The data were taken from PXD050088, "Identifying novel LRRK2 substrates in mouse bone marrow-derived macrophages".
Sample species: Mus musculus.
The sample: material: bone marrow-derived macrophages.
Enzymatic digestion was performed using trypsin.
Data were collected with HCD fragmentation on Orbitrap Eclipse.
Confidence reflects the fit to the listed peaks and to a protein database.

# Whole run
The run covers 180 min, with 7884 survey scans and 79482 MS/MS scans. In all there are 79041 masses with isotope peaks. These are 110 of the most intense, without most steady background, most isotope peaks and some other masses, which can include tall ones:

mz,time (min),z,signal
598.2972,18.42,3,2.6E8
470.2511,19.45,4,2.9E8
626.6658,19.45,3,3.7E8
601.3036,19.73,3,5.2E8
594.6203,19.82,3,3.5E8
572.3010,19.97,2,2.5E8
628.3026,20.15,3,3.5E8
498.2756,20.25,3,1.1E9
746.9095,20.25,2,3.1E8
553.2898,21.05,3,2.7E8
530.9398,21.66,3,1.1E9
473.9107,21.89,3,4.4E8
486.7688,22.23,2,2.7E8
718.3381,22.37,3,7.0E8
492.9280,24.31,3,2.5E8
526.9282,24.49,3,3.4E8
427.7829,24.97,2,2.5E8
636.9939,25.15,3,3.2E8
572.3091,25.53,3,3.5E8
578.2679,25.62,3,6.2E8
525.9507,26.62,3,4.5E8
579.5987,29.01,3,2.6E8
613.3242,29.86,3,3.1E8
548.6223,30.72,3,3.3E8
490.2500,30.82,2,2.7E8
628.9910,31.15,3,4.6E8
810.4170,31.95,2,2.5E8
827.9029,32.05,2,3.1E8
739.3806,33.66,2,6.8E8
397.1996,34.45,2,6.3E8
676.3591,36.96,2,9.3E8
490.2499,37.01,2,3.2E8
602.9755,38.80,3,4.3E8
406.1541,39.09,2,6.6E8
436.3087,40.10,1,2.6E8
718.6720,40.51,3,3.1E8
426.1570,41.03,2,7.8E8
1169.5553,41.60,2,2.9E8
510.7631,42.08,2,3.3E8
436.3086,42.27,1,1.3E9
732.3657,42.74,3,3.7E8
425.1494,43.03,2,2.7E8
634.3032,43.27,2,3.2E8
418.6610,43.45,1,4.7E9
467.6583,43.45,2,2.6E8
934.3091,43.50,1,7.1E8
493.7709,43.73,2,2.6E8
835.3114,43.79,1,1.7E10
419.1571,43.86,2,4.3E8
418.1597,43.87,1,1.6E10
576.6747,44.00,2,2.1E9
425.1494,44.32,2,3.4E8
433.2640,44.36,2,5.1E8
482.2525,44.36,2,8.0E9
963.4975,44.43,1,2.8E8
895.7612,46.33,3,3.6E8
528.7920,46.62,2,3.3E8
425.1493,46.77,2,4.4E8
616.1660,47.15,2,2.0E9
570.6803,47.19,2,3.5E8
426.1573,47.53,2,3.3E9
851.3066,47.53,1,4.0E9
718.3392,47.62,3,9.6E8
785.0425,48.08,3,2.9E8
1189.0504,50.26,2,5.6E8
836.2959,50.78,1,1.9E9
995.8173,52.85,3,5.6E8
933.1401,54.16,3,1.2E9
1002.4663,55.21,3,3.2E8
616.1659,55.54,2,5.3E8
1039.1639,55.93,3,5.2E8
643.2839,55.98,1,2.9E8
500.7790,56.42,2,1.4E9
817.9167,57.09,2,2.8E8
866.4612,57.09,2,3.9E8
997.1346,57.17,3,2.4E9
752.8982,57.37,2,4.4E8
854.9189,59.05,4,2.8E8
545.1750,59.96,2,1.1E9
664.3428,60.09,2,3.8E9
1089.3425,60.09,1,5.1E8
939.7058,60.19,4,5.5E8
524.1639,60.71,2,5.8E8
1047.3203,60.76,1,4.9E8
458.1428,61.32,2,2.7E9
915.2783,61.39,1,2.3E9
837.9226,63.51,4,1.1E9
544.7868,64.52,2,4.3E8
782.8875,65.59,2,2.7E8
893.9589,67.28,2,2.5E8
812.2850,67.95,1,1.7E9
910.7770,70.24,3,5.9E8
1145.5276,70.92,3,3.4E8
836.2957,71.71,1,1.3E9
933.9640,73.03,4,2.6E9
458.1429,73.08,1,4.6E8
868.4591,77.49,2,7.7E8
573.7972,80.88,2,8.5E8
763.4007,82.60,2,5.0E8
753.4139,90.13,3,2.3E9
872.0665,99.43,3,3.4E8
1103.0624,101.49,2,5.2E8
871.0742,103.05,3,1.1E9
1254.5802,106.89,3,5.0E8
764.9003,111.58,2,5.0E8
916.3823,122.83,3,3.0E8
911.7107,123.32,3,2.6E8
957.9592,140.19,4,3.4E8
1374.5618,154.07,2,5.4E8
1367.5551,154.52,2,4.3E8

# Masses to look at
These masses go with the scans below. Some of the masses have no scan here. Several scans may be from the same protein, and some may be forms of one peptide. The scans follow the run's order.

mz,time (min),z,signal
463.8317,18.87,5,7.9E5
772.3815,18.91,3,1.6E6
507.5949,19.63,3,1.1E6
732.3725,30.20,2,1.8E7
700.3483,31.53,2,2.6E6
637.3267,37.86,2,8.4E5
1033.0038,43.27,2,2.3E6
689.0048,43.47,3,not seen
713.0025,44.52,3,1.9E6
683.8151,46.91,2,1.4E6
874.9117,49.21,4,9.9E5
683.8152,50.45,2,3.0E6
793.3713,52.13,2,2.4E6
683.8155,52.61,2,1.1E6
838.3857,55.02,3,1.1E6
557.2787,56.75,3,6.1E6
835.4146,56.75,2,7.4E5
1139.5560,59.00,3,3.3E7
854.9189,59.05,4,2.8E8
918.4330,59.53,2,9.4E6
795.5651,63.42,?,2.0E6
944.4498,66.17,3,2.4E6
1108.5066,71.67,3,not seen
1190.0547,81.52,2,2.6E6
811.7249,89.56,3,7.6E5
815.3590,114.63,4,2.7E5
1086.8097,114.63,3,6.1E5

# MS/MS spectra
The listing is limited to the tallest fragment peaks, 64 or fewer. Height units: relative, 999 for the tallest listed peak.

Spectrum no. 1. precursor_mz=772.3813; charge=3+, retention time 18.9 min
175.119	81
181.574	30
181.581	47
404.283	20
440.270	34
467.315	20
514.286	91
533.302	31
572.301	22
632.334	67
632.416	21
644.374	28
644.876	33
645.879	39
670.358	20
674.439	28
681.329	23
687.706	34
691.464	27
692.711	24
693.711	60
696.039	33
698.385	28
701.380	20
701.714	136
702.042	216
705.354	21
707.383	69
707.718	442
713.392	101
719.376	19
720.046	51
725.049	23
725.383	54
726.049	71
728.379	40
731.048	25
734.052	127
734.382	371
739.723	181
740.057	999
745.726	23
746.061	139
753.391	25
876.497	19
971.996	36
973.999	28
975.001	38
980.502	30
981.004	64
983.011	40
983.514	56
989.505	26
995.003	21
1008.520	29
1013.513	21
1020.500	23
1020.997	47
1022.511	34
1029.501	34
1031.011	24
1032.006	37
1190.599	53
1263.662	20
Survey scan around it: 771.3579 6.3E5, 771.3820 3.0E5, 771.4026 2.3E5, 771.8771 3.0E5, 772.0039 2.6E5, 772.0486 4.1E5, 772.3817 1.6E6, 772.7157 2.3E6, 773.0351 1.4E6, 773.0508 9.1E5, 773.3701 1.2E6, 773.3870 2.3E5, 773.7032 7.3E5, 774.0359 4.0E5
What each peak is: 175.119 -> y1, 713.392 -> y7, 514.286 -> y10^2, 1020.500 -> b16^2, 1190.599 -> b8-98, 739.723 -> precursor-98^3, 1020.997 -> b16^2 13C
Peptide: (tmtpro)-ARAHS(ph)HEDASRPAATPTR
Match confidence: uncertain
Next best: -

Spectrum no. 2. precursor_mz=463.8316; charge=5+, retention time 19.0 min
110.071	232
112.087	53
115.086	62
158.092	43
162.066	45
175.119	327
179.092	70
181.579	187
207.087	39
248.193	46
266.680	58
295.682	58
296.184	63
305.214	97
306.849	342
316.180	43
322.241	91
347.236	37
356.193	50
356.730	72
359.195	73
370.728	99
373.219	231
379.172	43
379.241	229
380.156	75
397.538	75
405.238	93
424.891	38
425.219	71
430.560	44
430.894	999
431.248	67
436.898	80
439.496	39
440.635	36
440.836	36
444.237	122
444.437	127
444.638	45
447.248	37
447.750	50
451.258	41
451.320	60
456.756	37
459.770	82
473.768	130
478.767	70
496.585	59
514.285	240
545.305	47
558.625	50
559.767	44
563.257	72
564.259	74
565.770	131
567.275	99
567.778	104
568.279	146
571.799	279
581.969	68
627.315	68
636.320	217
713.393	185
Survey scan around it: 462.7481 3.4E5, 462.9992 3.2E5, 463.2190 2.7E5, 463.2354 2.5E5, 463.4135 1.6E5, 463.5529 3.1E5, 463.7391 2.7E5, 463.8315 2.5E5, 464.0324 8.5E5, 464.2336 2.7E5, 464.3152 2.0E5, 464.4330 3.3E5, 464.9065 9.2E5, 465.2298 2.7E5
What each peak is: 175.119 -> y1, 373.219 -> y3, 545.305 -> y5, 713.393 -> y7, 478.767 -> y9^2, 514.285 -> y10^2, 571.799 -> y11^2, 636.320 -> y12^2, 266.680 -> b2^2, 370.728 -> b4^2, 567.275 -> b12^3, 158.092 -> y1-17, 356.193 -> y3-17, 627.315 -> y12-18^2, 405.238 -> b5-98^2, 473.768 -> b6-98^2, 444.237 -> precursor-98^5, 110.071 -> imm. H, 112.087 -> imm. R-17, 305.214 -> tag ion, 444.437 -> precursor-98^5 13C, 444.638 -> precursor-98^5 13C2
Peptide: (tmtpro)-ARAHS(ph)HEDASRPAATPTR
Match confidence: secure
Next best: -

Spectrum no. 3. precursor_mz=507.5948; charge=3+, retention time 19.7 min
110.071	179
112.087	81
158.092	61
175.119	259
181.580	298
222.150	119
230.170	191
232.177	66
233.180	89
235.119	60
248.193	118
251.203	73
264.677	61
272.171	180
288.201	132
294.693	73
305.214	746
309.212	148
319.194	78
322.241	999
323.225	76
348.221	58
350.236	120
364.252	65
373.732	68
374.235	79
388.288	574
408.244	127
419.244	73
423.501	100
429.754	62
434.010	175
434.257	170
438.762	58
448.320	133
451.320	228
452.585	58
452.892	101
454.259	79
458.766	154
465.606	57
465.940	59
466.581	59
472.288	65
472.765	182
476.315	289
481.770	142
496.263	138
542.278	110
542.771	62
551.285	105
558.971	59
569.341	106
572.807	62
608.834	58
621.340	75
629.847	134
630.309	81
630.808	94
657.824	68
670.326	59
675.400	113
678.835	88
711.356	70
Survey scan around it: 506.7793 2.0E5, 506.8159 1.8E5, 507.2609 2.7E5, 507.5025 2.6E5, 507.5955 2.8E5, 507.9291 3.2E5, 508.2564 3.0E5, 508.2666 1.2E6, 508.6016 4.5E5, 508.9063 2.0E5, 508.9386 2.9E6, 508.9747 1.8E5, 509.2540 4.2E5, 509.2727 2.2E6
What each peak is: none made
Peptide: unassigned

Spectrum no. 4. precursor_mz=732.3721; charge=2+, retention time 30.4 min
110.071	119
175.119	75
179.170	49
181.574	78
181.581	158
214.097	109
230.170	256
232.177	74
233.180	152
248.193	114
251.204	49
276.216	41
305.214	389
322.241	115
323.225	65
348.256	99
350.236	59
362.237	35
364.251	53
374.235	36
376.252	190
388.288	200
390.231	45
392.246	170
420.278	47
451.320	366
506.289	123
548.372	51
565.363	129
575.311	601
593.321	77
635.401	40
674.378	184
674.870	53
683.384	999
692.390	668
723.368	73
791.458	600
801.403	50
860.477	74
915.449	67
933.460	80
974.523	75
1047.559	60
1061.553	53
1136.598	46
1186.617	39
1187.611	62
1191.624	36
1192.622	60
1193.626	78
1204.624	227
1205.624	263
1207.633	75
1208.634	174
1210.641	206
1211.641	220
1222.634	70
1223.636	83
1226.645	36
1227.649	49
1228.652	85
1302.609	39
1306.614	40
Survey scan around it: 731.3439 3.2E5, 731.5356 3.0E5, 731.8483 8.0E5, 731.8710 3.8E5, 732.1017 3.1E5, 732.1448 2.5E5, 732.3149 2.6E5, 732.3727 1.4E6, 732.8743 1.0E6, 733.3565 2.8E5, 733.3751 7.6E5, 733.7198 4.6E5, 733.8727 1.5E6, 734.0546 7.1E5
What each peak is: 451.320 -> y1, 565.363 -> y2, 791.458 -> y4, 392.246 -> b1, 506.289 -> b2, 860.477 -> y5-98, 974.523 -> y6-98, 575.311 -> b3-98, 801.403 -> b5-98, 915.449 -> b6-98, 364.251 -> a1, 683.384 -> precursor-98^2, 723.368 -> precursor-18^2, 305.214 -> tag ion
Peptide: (tmtpro)-SNS(ph)PENK(tmtpro)
Match confidence: secure
Next best: -

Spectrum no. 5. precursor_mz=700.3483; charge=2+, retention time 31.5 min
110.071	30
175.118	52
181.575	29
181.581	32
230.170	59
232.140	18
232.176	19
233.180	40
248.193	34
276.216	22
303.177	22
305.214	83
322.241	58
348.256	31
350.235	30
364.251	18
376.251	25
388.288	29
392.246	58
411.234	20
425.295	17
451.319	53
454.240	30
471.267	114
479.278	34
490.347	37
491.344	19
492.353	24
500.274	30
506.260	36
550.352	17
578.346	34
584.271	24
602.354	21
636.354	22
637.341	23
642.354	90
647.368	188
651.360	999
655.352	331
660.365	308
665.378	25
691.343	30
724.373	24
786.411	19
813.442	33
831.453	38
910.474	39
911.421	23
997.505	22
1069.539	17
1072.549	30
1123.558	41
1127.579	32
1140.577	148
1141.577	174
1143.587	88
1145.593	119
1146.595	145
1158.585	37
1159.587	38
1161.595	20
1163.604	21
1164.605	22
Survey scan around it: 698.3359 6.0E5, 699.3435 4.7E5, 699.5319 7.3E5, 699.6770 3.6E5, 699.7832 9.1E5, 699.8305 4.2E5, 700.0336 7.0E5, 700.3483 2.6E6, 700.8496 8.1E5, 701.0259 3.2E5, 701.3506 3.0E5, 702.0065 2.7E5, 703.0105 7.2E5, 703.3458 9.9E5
What each peak is: 175.118 -> y1, 232.140 -> y2, 303.177 -> y3, 471.267 -> y5, 655.352 -> y7, 392.246 -> b1, 479.278 -> b2, 578.346 -> b3, 454.240 -> y5-17, 637.341 -> y7-18, 724.373 -> y8-98, 910.474 -> y10-98, 647.368 -> b4-98, 831.453 -> b6-98, 911.421 -> b6-18, 364.251 -> a1, 550.352 -> a3, 651.360 -> precursor-98^2, 691.343 -> precursor-18^2, 305.214 -> tag ion
Peptide: (tmtpro)-SSVS(ph)PSPAAGR
Match confidence: probable
Next best: (tmtpro)-SSVSPS(ph)PAAGR [outside chance]

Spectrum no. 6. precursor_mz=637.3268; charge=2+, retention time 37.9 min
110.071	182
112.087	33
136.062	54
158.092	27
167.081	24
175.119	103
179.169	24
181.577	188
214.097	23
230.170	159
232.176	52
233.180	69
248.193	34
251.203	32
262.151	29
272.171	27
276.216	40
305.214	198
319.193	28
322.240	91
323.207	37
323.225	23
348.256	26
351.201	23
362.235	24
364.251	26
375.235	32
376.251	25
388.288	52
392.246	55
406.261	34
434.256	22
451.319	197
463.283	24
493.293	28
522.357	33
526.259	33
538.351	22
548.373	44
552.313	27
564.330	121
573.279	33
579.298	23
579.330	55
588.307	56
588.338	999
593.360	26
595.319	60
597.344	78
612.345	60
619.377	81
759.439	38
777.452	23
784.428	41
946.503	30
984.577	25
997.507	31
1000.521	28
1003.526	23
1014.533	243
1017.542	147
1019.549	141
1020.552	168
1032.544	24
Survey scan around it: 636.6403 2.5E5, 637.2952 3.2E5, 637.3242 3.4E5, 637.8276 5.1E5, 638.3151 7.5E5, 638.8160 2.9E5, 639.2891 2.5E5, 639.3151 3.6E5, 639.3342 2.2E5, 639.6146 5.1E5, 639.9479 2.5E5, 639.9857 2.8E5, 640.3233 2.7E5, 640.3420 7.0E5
What each peak is: 175.119 -> y1, 262.151 -> y2, 375.235 -> y3, 392.246 -> b1, 493.293 -> b2, 564.330 -> b3, 158.092 -> y1-17, 612.345 -> y6-98, 784.428 -> y8-98, 364.251 -> a1, 588.338 -> precursor-98^2, 112.087 -> imm. R-17, 305.214 -> tag ion
Peptide: (tmtpro)-STAPAS(ph)LSR
Match confidence: secure
Next best: -

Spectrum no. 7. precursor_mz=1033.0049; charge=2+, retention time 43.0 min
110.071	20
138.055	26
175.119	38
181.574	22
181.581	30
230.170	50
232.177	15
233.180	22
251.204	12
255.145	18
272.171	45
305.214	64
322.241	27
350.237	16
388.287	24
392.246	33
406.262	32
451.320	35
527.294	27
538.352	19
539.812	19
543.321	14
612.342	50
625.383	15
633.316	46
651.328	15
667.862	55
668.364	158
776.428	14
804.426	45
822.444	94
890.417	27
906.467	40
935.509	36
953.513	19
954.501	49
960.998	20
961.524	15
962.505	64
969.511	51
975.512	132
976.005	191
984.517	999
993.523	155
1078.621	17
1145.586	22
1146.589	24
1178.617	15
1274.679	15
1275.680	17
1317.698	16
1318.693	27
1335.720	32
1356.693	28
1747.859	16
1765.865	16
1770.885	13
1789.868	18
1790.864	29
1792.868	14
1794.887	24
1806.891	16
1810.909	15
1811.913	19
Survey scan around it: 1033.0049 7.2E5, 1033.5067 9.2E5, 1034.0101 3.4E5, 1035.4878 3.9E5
What each peak is: 175.119 -> y1, 272.171 -> y2, 527.294 -> y5, 822.444 -> y8, 667.862 -> y13^2, 392.246 -> b1, 255.145 -> y2-17, 961.524 -> y9-17, 1317.698 -> y13-17, 633.316 -> b4-98, 890.417 -> b7-98, 1145.586 -> b9-98, 305.214 -> tag ion, 1146.589 -> b9-98 13C
Peptide: (tmtpro)-SGS(ph)DAGEVRPPTPASPR
Match confidence: probable
Next best: (tmtpro)-S(ph)GSDAGEVRPPTPASPR [outside chance]

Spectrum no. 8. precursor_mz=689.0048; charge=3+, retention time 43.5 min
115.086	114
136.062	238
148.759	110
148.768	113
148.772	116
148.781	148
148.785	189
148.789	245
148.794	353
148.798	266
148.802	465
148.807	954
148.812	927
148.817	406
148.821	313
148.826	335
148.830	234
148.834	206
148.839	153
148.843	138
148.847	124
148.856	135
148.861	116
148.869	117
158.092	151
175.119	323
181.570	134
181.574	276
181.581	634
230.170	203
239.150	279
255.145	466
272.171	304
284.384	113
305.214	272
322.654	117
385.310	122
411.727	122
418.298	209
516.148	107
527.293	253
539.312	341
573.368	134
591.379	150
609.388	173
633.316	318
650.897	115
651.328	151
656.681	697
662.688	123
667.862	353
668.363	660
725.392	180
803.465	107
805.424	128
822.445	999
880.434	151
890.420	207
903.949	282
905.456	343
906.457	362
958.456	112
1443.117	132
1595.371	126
The same neutral mass as scan 7, in a different charge state and at about the same time. A modification may sit on another residue here, which would move the fragments between the two sites. Recurring here: scan 7's y1, y2, y5, y8 and y13^2.
What each peak is: 175.119 -> y1, 272.171 -> y2, 527.293 -> y5, 725.392 -> y7, 822.445 -> y8, 411.727 -> y8^2, 539.312 -> y10^2, 667.862 -> y13^2, 158.092 -> y1-17, 255.145 -> y2-17, 805.424 -> y8-17, 633.316 -> b4-98, 890.420 -> b7-98, 305.214 -> tag ion
Peptide: (tmtpro)-S(ph)GSDAGEVRPPTPASPR
Match confidence: uncertain
Next best: (tmtpro)-SGS(ph)DAGEVRPPTPASPR [outside chance]

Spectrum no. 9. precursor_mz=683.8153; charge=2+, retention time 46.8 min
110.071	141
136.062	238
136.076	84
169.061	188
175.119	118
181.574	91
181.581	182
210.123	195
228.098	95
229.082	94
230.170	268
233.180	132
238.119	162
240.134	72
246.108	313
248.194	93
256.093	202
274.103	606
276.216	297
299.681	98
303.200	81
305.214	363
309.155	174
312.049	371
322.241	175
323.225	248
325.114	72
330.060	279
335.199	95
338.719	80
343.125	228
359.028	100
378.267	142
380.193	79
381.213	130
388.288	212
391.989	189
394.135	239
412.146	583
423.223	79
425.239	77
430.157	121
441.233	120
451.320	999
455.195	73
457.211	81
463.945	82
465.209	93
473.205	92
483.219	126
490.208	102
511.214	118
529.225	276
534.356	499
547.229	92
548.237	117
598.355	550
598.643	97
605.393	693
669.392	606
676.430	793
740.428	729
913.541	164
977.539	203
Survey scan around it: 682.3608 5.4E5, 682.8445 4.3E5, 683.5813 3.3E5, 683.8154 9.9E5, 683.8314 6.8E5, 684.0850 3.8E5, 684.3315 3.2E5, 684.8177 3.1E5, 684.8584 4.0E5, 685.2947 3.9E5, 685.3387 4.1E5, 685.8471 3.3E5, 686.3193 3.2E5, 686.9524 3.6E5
What each peak is: 451.320 -> y1, 598.355 -> y2, 669.392 -> y3, 740.428 -> y4, 274.103 -> b3, 534.356 -> y2-64, 605.393 -> y3-64, 676.430 -> y4-64, 169.061 -> b2-18, 256.093 -> b3-18, 343.125 -> b4-98, 430.157 -> b5-98, 529.225 -> b6-98, 246.108 -> a3, 305.214 -> tag ion
Peptide: (ac)-SGSS(ph)SVAAM(ox)K(tmtpro)
Match confidence: uncertain
Next best: (ac)-SGSSS(ph)VAAM(ox)K(tmtpro) [outside chance]; (ac)-SGS(ph)SSVAAM(ox)K(tmtpro) [outside chance]; (ac)-S(ph)GSSSVAAM(ox)K(tmtpro) [outside chance]

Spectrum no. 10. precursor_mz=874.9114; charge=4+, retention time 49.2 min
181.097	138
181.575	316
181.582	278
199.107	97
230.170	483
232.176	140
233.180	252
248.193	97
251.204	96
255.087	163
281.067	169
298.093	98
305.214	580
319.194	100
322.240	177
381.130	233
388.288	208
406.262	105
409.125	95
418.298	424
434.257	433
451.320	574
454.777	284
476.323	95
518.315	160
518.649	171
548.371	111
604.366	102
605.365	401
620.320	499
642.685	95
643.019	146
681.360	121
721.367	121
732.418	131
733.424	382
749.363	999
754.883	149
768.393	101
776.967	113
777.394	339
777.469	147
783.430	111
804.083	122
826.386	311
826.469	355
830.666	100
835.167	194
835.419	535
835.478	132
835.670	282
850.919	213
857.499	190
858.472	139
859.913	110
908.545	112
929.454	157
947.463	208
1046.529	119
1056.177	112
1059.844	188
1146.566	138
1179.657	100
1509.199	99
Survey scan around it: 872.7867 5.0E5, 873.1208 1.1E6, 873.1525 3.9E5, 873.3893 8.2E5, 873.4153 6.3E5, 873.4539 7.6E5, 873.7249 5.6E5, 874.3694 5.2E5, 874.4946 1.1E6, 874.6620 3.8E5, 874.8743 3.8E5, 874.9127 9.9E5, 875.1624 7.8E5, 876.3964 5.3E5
What each peak is: 451.320 -> y1, 908.545 -> y5, 454.777 -> y5^2, 776.967 -> y8^2, 518.315 -> y8^3, 642.685 -> y11^3, 434.257 -> b1, 620.320 -> b3, 749.363 -> b4, 947.463 -> b6, 1046.529 -> b7, 929.454 -> b6-18, 406.262 -> a1, 721.367 -> a4, 305.214 -> tag ion, 518.649 -> y8^3 13C, 643.019 -> y11^3 13C, 777.469 -> y8^2 13C
Peptide: (tmtpro)-EGEEPTVY(ph)S(ph)DDEEPK(tmtpro)DETARK(tmtpro)
Match confidence: probable
Next best: -

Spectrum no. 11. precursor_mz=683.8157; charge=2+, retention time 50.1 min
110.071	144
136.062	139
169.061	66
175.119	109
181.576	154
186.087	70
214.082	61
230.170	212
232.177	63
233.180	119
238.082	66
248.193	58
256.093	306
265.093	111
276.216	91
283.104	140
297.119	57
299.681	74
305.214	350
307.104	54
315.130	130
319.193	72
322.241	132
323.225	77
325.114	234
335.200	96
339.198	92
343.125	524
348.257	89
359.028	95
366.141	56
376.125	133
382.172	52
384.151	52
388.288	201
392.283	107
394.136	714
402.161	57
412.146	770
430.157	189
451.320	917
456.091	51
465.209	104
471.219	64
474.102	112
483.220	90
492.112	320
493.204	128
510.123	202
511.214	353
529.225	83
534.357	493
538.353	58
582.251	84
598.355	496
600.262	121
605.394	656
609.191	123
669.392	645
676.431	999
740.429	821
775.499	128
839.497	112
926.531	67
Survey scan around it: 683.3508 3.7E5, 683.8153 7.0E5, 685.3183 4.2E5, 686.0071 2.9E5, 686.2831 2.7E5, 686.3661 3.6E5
What each peak is: 451.320 -> y1, 598.355 -> y2, 669.392 -> y3, 740.429 -> y4, 839.497 -> y5, 926.531 -> y6, 534.357 -> y2-64, 605.394 -> y3-64, 676.431 -> y4-64, 775.499 -> y5-64, 169.061 -> b2-18, 256.093 -> b3-98, 343.125 -> b4-98, 430.157 -> b5-98, 510.123 -> b5-18, 529.225 -> b6-98, 609.191 -> b6-18, 600.262 -> b7-98, 305.214 -> tag ion
Peptide: (ac)-SGS(ph)SSVAAM(ox)K(tmtpro)
Match confidence: uncertain
Next best: (ac)-S(ph)GSSSVAAM(ox)K(tmtpro) [outside chance]; (ac)-SGSS(ph)SVAAM(ox)K(tmtpro) [outside chance]

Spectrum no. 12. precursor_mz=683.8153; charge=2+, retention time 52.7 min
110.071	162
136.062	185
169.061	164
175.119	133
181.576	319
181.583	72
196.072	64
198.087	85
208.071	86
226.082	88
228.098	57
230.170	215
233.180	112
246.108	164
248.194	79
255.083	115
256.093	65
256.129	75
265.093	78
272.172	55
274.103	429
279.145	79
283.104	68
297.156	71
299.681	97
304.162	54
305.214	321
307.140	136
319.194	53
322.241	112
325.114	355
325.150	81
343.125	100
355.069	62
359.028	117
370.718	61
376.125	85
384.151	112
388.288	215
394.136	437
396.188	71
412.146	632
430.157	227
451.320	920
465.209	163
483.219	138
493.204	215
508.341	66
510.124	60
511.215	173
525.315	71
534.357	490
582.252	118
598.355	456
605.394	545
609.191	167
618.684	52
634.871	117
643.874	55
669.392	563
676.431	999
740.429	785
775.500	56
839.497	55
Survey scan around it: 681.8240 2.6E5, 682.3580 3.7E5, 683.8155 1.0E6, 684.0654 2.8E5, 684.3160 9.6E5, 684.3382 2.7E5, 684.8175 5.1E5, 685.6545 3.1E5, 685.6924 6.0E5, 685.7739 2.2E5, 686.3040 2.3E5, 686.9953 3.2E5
What each peak is: 451.320 -> y1, 598.355 -> y2, 669.392 -> y3, 740.429 -> y4, 839.497 -> y5, 274.103 -> b3, 534.357 -> y2-64, 605.394 -> y3-64, 676.431 -> y4-64, 775.500 -> y5-64, 169.061 -> b2-18, 256.093 -> b3-18, 343.125 -> b4-98, 430.157 -> b5-98, 510.124 -> b5-18, 609.191 -> b6-18, 246.108 -> a3, 305.214 -> tag ion
Peptide: (ac)-SGSS(ph)SVAAM(ox)K(tmtpro)
Match confidence: favoured
Next best: (ac)-SGSSS(ph)VAAM(ox)K(tmtpro) [outside chance]; (ac)-SGS(ph)SSVAAM(ox)K(tmtpro) [outside chance]; (ac)-S(ph)GSSSVAAM(ox)K(tmtpro) [outside chance]

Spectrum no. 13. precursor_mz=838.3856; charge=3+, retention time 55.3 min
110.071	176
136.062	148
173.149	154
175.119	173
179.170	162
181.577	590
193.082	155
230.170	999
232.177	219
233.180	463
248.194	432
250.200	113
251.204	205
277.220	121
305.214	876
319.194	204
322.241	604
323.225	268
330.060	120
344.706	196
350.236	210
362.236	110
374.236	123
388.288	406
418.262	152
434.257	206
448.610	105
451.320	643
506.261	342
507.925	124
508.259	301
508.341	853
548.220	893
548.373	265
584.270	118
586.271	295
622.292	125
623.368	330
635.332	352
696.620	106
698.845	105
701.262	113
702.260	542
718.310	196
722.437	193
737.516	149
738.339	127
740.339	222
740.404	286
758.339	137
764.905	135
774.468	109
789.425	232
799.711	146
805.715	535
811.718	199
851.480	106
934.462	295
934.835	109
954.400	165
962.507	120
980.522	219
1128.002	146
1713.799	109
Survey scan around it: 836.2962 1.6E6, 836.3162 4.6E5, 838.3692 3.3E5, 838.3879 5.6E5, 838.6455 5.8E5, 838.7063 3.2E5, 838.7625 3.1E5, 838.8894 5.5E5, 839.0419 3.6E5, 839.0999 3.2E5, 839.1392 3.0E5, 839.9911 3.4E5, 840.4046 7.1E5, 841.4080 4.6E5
What each peak is: none made
Peptide: none found

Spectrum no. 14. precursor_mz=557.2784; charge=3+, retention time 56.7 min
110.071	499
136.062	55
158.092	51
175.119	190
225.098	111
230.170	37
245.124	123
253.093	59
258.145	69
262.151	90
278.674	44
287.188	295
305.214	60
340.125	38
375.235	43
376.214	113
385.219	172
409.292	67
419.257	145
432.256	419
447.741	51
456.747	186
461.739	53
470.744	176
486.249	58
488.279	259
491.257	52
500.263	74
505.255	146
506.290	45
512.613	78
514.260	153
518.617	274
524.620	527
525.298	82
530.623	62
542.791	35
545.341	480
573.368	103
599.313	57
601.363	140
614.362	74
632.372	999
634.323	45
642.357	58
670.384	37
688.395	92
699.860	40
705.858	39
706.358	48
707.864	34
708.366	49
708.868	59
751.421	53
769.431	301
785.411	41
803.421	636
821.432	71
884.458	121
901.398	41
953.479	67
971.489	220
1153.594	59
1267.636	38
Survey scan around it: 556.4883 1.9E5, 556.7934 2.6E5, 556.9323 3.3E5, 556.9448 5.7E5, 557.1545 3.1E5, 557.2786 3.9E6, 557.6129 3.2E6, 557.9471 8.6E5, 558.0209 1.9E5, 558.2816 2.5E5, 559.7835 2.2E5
What each peak is: 175.119 -> y1, 262.151 -> y2, 375.235 -> y3, 432.256 -> y4, 545.341 -> y5, 632.372 -> y6, 769.431 -> y7, 385.219 -> y7^2, 884.458 -> y8, 971.489 -> y9, 486.249 -> y9^2, 542.791 -> y10^2, 419.257 -> b1, 901.398 -> b5, 158.092 -> y1-17, 245.124 -> y2-17, 614.362 -> y6-18, 751.421 -> y7-18, 376.214 -> y7-18^2, 953.479 -> y9-18, 1153.594 -> y11-98, 488.279 -> b2-98, 601.363 -> b3-98, 688.395 -> b4-98, 803.421 -> b5-98, 470.744 -> b6-98^2, 514.260 -> b7-98^2, 599.313 -> b9-98^2, 524.620 -> precursor-98^3, 225.098 -> int(HS), 253.093 -> int(DH), 258.145 -> int(SLG), 340.125 -> int(SDH), 110.071 -> imm. H, 305.214 -> tag ion
Peptide: (tmtpro)-NS(ph)LSDHSLGISR
Match confidence: secure
Next best: -

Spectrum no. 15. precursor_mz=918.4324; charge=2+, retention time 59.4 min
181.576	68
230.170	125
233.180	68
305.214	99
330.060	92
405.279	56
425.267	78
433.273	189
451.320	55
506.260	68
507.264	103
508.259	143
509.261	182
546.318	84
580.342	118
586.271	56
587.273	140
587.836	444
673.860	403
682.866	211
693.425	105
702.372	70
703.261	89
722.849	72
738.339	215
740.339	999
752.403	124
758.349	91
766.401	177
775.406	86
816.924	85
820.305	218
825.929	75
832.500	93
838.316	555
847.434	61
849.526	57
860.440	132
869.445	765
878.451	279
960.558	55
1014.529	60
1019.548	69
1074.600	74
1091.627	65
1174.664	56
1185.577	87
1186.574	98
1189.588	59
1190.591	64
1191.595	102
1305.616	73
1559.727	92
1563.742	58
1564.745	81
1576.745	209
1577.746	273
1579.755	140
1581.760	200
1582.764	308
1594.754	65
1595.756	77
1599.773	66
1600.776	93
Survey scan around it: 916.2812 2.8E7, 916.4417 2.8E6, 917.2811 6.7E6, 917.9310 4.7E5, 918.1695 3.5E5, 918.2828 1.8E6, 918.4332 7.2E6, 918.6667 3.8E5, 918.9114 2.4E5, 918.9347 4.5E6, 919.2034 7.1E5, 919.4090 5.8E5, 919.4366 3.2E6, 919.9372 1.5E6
What each peak is: 433.273 -> b1, 580.342 -> b2, 693.425 -> b3, 849.526 -> b4, 1091.627 -> b6, 546.318 -> b6^2, 722.849 -> b9^2, 1305.616 -> y12-98, 832.500 -> b4-17, 960.558 -> b5-17, 1074.600 -> b6-17, 1174.664 -> b7-98, 587.836 -> b7-98^2, 673.860 -> b9-98^2, 702.372 -> b10-98^2, 766.401 -> b11-98^2, 816.924 -> b12-98^2, 405.279 -> a1, 869.445 -> precursor-98^2, 305.214 -> tag ion
Peptide: (tmtpro)-QFLRQNT(ph)GDGQTS
Match confidence: secure
Next best: -

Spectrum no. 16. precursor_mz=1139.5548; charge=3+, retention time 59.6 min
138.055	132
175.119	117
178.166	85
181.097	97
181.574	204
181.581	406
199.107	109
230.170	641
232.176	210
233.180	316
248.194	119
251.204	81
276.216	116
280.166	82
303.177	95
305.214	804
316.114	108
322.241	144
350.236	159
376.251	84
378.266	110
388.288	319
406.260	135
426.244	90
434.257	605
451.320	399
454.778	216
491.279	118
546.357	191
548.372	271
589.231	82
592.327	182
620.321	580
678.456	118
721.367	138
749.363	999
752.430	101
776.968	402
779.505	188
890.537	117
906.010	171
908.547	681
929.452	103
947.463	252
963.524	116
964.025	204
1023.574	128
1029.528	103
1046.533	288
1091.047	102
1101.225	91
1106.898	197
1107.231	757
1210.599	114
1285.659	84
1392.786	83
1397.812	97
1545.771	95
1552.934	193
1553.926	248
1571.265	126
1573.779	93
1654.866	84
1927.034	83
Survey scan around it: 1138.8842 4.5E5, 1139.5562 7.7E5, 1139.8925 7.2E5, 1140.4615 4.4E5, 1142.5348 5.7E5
Relative to scan 10, the neutral mass is about 79.97 Da lighter. Recurring here: that scan's b3, b4, b6, b7, y1, y5, y5^2 and y8^2.
What each peak is: 451.320 -> y1, 678.456 -> y3, 779.505 -> y4, 908.547 -> y5, 454.778 -> y5^2, 1023.574 -> y6, 1552.934 -> y8, 776.968 -> y8^2, 906.010 -> y10^2, 963.524 -> y11^2, 434.257 -> b1, 491.279 -> b2, 620.321 -> b3, 749.363 -> b4, 947.463 -> b6, 1046.533 -> b7, 890.537 -> y5-18, 1285.659 -> y17-98^2, 929.452 -> b6-18, 406.260 -> a1, 592.327 -> a3, 721.367 -> a4, 1106.898 -> precursor-98^3, 181.097 -> int(PT-18), 199.107 -> int(PT), 316.114 -> int(GEE), 305.214 -> tag ion, 964.025 -> y11^2 13C, 1553.926 -> y8 13C
Peptide: (tmtpro)-EGEEPTVYS(ph)DDEEPK(tmtpro)DETARK(tmtpro)
Match confidence: probable
Next best: (tmtpro)-EGEEPTVY(ph)SDDEEPK(tmtpro)DETARK(tmtpro) [outside chance]

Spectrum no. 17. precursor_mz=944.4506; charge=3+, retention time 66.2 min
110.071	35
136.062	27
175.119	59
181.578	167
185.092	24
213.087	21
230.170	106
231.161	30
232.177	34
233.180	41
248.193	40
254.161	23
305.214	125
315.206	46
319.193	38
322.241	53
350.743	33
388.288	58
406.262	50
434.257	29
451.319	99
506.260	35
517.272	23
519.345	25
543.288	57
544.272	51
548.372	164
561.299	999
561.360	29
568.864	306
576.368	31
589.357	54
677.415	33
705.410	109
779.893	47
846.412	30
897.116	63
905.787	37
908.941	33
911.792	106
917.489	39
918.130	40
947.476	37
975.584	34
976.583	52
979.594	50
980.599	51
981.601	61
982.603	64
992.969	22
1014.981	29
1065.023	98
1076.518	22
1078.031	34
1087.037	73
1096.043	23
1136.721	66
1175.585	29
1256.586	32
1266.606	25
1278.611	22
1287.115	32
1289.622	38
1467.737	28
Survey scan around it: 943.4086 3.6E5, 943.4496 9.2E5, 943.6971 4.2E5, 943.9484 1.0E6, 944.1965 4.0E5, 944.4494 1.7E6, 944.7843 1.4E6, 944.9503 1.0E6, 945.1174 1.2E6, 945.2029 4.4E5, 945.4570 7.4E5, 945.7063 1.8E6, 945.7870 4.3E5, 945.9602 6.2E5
What each peak is: 175.119 -> y1, 561.299 -> y5, 947.476 -> y9, 1076.518 -> y10, 1175.585 -> y11, 406.262 -> b1, 519.345 -> b2, 576.368 -> b3, 705.410 -> b4, 917.489 -> b6, 543.288 -> y5-18, 544.272 -> y5-17, 908.941 -> y17-98^2, 1014.981 -> y19-98^2, 779.893 -> b12-98^2, 1087.037 -> b18-98^2, 548.372 -> a3, 677.415 -> a4, 911.792 -> precursor-98^3, 185.092 -> int(PS), 213.087 -> int(PD), 305.214 -> tag ion
Peptide: (tmtpro)-TLGEPDNNRSTS(ph)VELTGDPSTTR
Match confidence: uncertain
Next best: (tmtpro)-TLGEPDNNRS(ph)TSVELTGDPSTTR [outside chance]; (tmtpro)-TLGEPDNNRST(ph)SVELTGDPSTTR [outside chance]

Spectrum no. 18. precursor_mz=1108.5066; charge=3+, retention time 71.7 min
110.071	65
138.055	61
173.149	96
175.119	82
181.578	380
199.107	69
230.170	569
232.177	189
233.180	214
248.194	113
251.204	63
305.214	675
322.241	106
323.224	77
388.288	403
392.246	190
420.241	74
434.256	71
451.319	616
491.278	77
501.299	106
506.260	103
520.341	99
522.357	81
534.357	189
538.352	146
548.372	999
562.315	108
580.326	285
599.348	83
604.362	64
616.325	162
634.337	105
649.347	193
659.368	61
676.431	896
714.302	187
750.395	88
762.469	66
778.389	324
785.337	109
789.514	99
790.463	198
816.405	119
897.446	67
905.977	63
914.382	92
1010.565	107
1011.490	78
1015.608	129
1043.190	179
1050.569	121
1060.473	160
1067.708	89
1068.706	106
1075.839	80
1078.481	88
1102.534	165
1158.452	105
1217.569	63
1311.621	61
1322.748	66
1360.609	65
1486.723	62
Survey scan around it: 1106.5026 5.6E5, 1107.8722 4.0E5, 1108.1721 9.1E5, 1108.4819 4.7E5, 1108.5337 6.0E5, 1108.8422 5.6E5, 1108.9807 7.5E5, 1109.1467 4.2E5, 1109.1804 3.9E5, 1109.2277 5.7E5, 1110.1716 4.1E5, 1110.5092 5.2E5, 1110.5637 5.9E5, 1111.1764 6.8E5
What each peak is: none made
Peptide: unassigned

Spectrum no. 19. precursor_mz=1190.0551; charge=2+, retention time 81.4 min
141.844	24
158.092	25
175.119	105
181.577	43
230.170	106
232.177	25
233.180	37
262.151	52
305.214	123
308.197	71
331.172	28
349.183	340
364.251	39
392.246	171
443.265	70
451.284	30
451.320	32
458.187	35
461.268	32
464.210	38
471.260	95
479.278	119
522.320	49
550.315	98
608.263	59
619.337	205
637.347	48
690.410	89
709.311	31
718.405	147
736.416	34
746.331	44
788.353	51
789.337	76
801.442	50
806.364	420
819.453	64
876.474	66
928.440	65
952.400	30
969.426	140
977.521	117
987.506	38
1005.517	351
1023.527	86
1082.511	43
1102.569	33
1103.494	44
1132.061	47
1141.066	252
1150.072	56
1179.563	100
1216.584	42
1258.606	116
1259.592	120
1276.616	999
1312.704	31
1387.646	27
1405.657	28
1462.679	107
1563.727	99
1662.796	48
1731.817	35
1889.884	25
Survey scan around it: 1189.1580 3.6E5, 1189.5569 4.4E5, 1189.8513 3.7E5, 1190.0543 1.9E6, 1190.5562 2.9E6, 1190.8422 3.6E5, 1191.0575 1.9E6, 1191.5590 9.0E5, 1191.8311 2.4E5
What each peak is: 175.119 -> y1, 262.151 -> y2, 349.183 -> y3, 464.210 -> y4, 608.263 -> y6, 709.311 -> y7, 806.364 -> y8, 969.426 -> y9, 1082.511 -> y10, 1179.563 -> y11, 1276.616 -> y12, 1405.657 -> y13, 1462.679 -> y14, 1563.727 -> y15, 1662.796 -> y16, 392.246 -> b1, 479.278 -> b2, 550.315 -> b3, 1103.494 -> b8, 158.092 -> y1-17, 331.172 -> y3-18, 788.353 -> y8-18, 789.337 -> y8-17, 952.400 -> y9-17, 1258.606 -> y12-18, 1259.592 -> y12-17, 1387.646 -> y13-18, 1731.817 -> y17-98, 1889.884 -> y19-98, 461.268 -> b2-18, 619.337 -> b4-98, 718.405 -> b5-98, 819.453 -> b6-98, 876.474 -> b7-98, 1005.517 -> b8-98, 1102.569 -> b9-98, 1312.704 -> b11-98, 364.251 -> a1, 451.284 -> a2, 522.320 -> a3, 1141.066 -> precursor-98^2, 308.197 -> int(PPL), 458.187 -> int(PTGSD), 471.260 -> int(PPLY), 305.214 -> tag ion
Peptide: (tmtpro)-SSAS(ph)VTGEPPLYPTGSDSSR
Match confidence: favoured
Next best: (tmtpro)-SSASVT(ph)GEPPLYPTGSDSSR [outside chance]

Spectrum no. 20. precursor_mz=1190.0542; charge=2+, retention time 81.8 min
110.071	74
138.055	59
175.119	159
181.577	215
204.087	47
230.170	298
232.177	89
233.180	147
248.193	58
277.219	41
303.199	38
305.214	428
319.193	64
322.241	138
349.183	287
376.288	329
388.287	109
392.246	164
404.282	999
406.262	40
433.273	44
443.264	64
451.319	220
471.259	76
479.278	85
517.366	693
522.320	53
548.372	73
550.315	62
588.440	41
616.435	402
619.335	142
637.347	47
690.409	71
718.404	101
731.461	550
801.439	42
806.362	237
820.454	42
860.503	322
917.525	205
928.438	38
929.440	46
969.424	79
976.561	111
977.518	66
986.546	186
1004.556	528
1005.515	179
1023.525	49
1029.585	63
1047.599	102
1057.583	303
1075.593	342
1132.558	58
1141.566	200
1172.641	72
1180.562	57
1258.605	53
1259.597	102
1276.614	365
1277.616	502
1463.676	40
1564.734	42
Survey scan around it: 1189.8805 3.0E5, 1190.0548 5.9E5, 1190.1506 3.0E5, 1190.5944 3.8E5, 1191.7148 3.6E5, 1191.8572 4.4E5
What each peak is: 175.119 -> y1, 349.183 -> y3, 806.362 -> y8, 969.424 -> y9, 1276.614 -> y12, 392.246 -> b1, 479.278 -> b2, 550.315 -> b3, 637.347 -> b4, 1258.605 -> y12-18, 1259.597 -> y12-17, 619.335 -> b4-18, 718.404 -> b5-18, 1005.515 -> b8-98, 522.320 -> a3, 305.214 -> tag ion, 1277.616 -> y12 13C
Peptide: (tmtpro)-SSASVT(ph)GEPPLYPTGSDSSR
Match confidence: uncertain
Next best: (tmtpro)-SSAS(ph)VTGEPPLYPTGSDSSR [outside chance]

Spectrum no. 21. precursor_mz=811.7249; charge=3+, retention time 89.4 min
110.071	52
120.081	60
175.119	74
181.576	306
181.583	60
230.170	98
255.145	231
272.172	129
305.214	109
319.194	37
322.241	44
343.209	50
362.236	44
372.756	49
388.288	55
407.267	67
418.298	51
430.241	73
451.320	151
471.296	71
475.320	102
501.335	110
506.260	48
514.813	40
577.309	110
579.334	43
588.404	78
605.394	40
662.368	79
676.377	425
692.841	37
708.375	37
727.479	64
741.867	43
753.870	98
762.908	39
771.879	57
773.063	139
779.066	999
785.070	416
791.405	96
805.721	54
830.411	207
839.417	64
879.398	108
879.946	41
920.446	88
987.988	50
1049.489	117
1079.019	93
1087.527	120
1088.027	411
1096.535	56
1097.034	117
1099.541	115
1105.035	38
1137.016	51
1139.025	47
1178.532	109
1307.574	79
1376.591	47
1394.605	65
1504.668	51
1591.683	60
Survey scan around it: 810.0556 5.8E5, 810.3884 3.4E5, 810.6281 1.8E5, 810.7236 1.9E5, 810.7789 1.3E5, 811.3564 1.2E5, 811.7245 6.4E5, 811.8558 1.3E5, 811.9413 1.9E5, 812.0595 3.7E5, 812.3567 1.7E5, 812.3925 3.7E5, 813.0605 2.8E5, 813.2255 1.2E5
What each peak is: 175.119 -> y1, 272.172 -> y2, 343.209 -> y3, 430.241 -> y4, 577.309 -> y5, 676.377 -> y6, 791.405 -> y7, 920.446 -> y8, 1049.489 -> y9, 1178.532 -> y10, 1307.574 -> y11, 1394.605 -> y12, 362.236 -> b1, 475.320 -> b2, 588.404 -> b3, 372.756 -> b4^2, 692.841 -> b9^2, 879.398 -> b12^2, 255.145 -> y2-17, 1376.591 -> y12-18, 1591.683 -> y14-98, 727.479 -> b4-17, 407.267 -> b5-98^2, 471.296 -> b6-98^2, 514.813 -> b7-98^2, 579.334 -> b8-98^2, 708.375 -> b10-98^2, 830.411 -> b12-98^2, 879.946 -> b13-98^2, 779.066 -> precursor-98^3, 805.721 -> precursor-18^3, 120.081 -> imm. F, 305.214 -> tag ion
Peptide: (tmtpro)-GILRS(ph)QSEEEEDVFSAPR
Match confidence: secure
Next best: -

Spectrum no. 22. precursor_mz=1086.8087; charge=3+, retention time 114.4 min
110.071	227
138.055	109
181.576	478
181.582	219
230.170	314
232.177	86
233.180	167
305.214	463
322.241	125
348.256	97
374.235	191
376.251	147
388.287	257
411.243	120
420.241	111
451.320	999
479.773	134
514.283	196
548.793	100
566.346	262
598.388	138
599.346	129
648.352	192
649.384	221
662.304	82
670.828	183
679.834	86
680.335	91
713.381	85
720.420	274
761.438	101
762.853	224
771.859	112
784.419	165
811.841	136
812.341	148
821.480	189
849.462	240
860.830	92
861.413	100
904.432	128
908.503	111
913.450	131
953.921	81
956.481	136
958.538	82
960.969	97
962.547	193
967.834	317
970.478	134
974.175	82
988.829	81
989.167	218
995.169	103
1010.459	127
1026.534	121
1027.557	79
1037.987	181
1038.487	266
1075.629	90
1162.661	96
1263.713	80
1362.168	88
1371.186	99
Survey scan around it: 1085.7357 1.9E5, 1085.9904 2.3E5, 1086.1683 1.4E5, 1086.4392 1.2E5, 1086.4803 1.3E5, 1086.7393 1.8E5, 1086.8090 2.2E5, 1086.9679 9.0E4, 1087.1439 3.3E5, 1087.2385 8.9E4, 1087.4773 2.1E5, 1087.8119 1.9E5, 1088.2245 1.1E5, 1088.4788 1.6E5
What each peak is: 451.320 -> y1, 566.346 -> y2, 713.381 -> y3, 784.419 -> y4, 376.251 -> b1, 821.480 -> b5, 411.243 -> b5^2, 958.538 -> b6, 479.773 -> b6^2, 649.384 -> y3-64, 720.420 -> y4-64, 849.462 -> y5-64, 962.547 -> y6-64, 1075.629 -> y7-64, 1162.661 -> y8-64, 1263.713 -> y9-64, 1027.557 -> b7-98, 514.283 -> b7-98^2, 662.304 -> b9-98^2, 860.830 -> b12-98^2, 348.256 -> a1, 110.071 -> imm. H, 305.214 -> tag ion
Peptide: (tmtpro)-ASTTRHS(ph)S(ph)EDS(ph)DITSLIEAM(ox)DK(tmtpro)
Match confidence: probable
Next best: -

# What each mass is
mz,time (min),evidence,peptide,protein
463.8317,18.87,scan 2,(tmtpro)-ARAHS(ph)HEDASRPAATPTR,Sipa1
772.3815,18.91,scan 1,(tmtpro)-ARAHS(ph)HEDASRPAATPTR (uncertain),"Sipa1, if the peptide is right"
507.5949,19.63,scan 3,unknown,-
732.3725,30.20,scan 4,(tmtpro)-SNS(ph)PENK(tmtpro),Wac
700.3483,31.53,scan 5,(tmtpro)-SSVS(ph)PSPAAGR (site uncertain),Nup214
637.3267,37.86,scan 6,(tmtpro)-STAPAS(ph)LSR,Nup214
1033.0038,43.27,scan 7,(tmtpro)-SGS(ph)DAGEVRPPTPASPR (site uncertain),Sipa1
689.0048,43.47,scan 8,(tmtpro)-S(ph)GSDAGEVRPPTPASPR (site uncertain),Sipa1
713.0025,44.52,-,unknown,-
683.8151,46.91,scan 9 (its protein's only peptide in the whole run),(ac)-SGSS(ph)SVAAM(ox)K(tmtpro) (site uncertain),Gng5 (rests on one peptide)
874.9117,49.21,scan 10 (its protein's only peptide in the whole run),(tmtpro)-EGEEPTVY(ph)S(ph)DDEEPK(tmtpro)DETARK(tmtpro),Pgrmc1 (rests on one peptide)
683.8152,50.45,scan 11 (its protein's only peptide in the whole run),(ac)-SGS(ph)SSVAAM(ox)K(tmtpro) (site uncertain),Gng5 (rests on one peptide)
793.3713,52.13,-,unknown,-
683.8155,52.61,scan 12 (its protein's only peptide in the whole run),(ac)-SGSS(ph)SVAAM(ox)K(tmtpro) (site uncertain),Gng5 (rests on one peptide)
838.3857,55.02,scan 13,unknown,-
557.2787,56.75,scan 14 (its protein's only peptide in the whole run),(tmtpro)-NS(ph)LSDHSLGISR,Id2 (rests on one peptide)
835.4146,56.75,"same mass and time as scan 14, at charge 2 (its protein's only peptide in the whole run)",(tmtpro)-NS(ph)LSDHSLGISR,Id2 (rests on one peptide)
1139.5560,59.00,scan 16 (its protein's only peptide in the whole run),(tmtpro)-EGEEPTVYS(ph)DDEEPK(tmtpro)DETARK(tmtpro) (site uncertain),Pgrmc1 (rests on one peptide)
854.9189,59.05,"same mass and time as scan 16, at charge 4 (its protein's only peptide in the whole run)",(tmtpro)-EGEEPTVYS(ph)DDEEPK(tmtpro)DETARK(tmtpro) (site uncertain),Pgrmc1 (rests on one peptide)
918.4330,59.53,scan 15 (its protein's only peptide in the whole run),(tmtpro)-QFLRQNT(ph)GDGQTS,Tvp23b (rests on one peptide)
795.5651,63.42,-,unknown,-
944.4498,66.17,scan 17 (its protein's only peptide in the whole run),(tmtpro)-TLGEPDNNRSTS(ph)VELTGDPSTTR (site uncertain),Hcar2 (rests on one peptide)
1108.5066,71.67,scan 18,unknown,-
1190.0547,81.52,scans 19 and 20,(tmtpro)-SSAS(ph)VTGEPPLYPTGSDSSR (site uncertain),Nup214
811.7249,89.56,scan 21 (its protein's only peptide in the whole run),(tmtpro)-GILRS(ph)QSEEEEDVFSAPR,Cracr2a (rests on one peptide)
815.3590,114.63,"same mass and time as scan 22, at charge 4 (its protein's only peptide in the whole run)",(tmtpro)-ASTTRHS(ph)S(ph)EDS(ph)DITSLIEAM(ox)DK(tmtpro),Tmem131 (rests on one peptide)
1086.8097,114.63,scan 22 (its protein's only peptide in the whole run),(tmtpro)-ASTTRHS(ph)S(ph)EDS(ph)DITSLIEAM(ox)DK(tmtpro),Tmem131 (rests on one peptide)

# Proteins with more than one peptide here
- Scans 2, 7 and 8: 2 peptides of Signal-induced proliferation-associated protein 1 (Sipa1, P46062). These scans cover residues 51-85 of its 1037 residues. Scan 1 may belong here too.
- Scans 5, 6, 19 and 20: 3 peptides of Nuclear pore complex protein Nup214 (Nup214, Q80U93). These scans cover residues 489-508, 634-644 and 951-959 of its 2085 residues.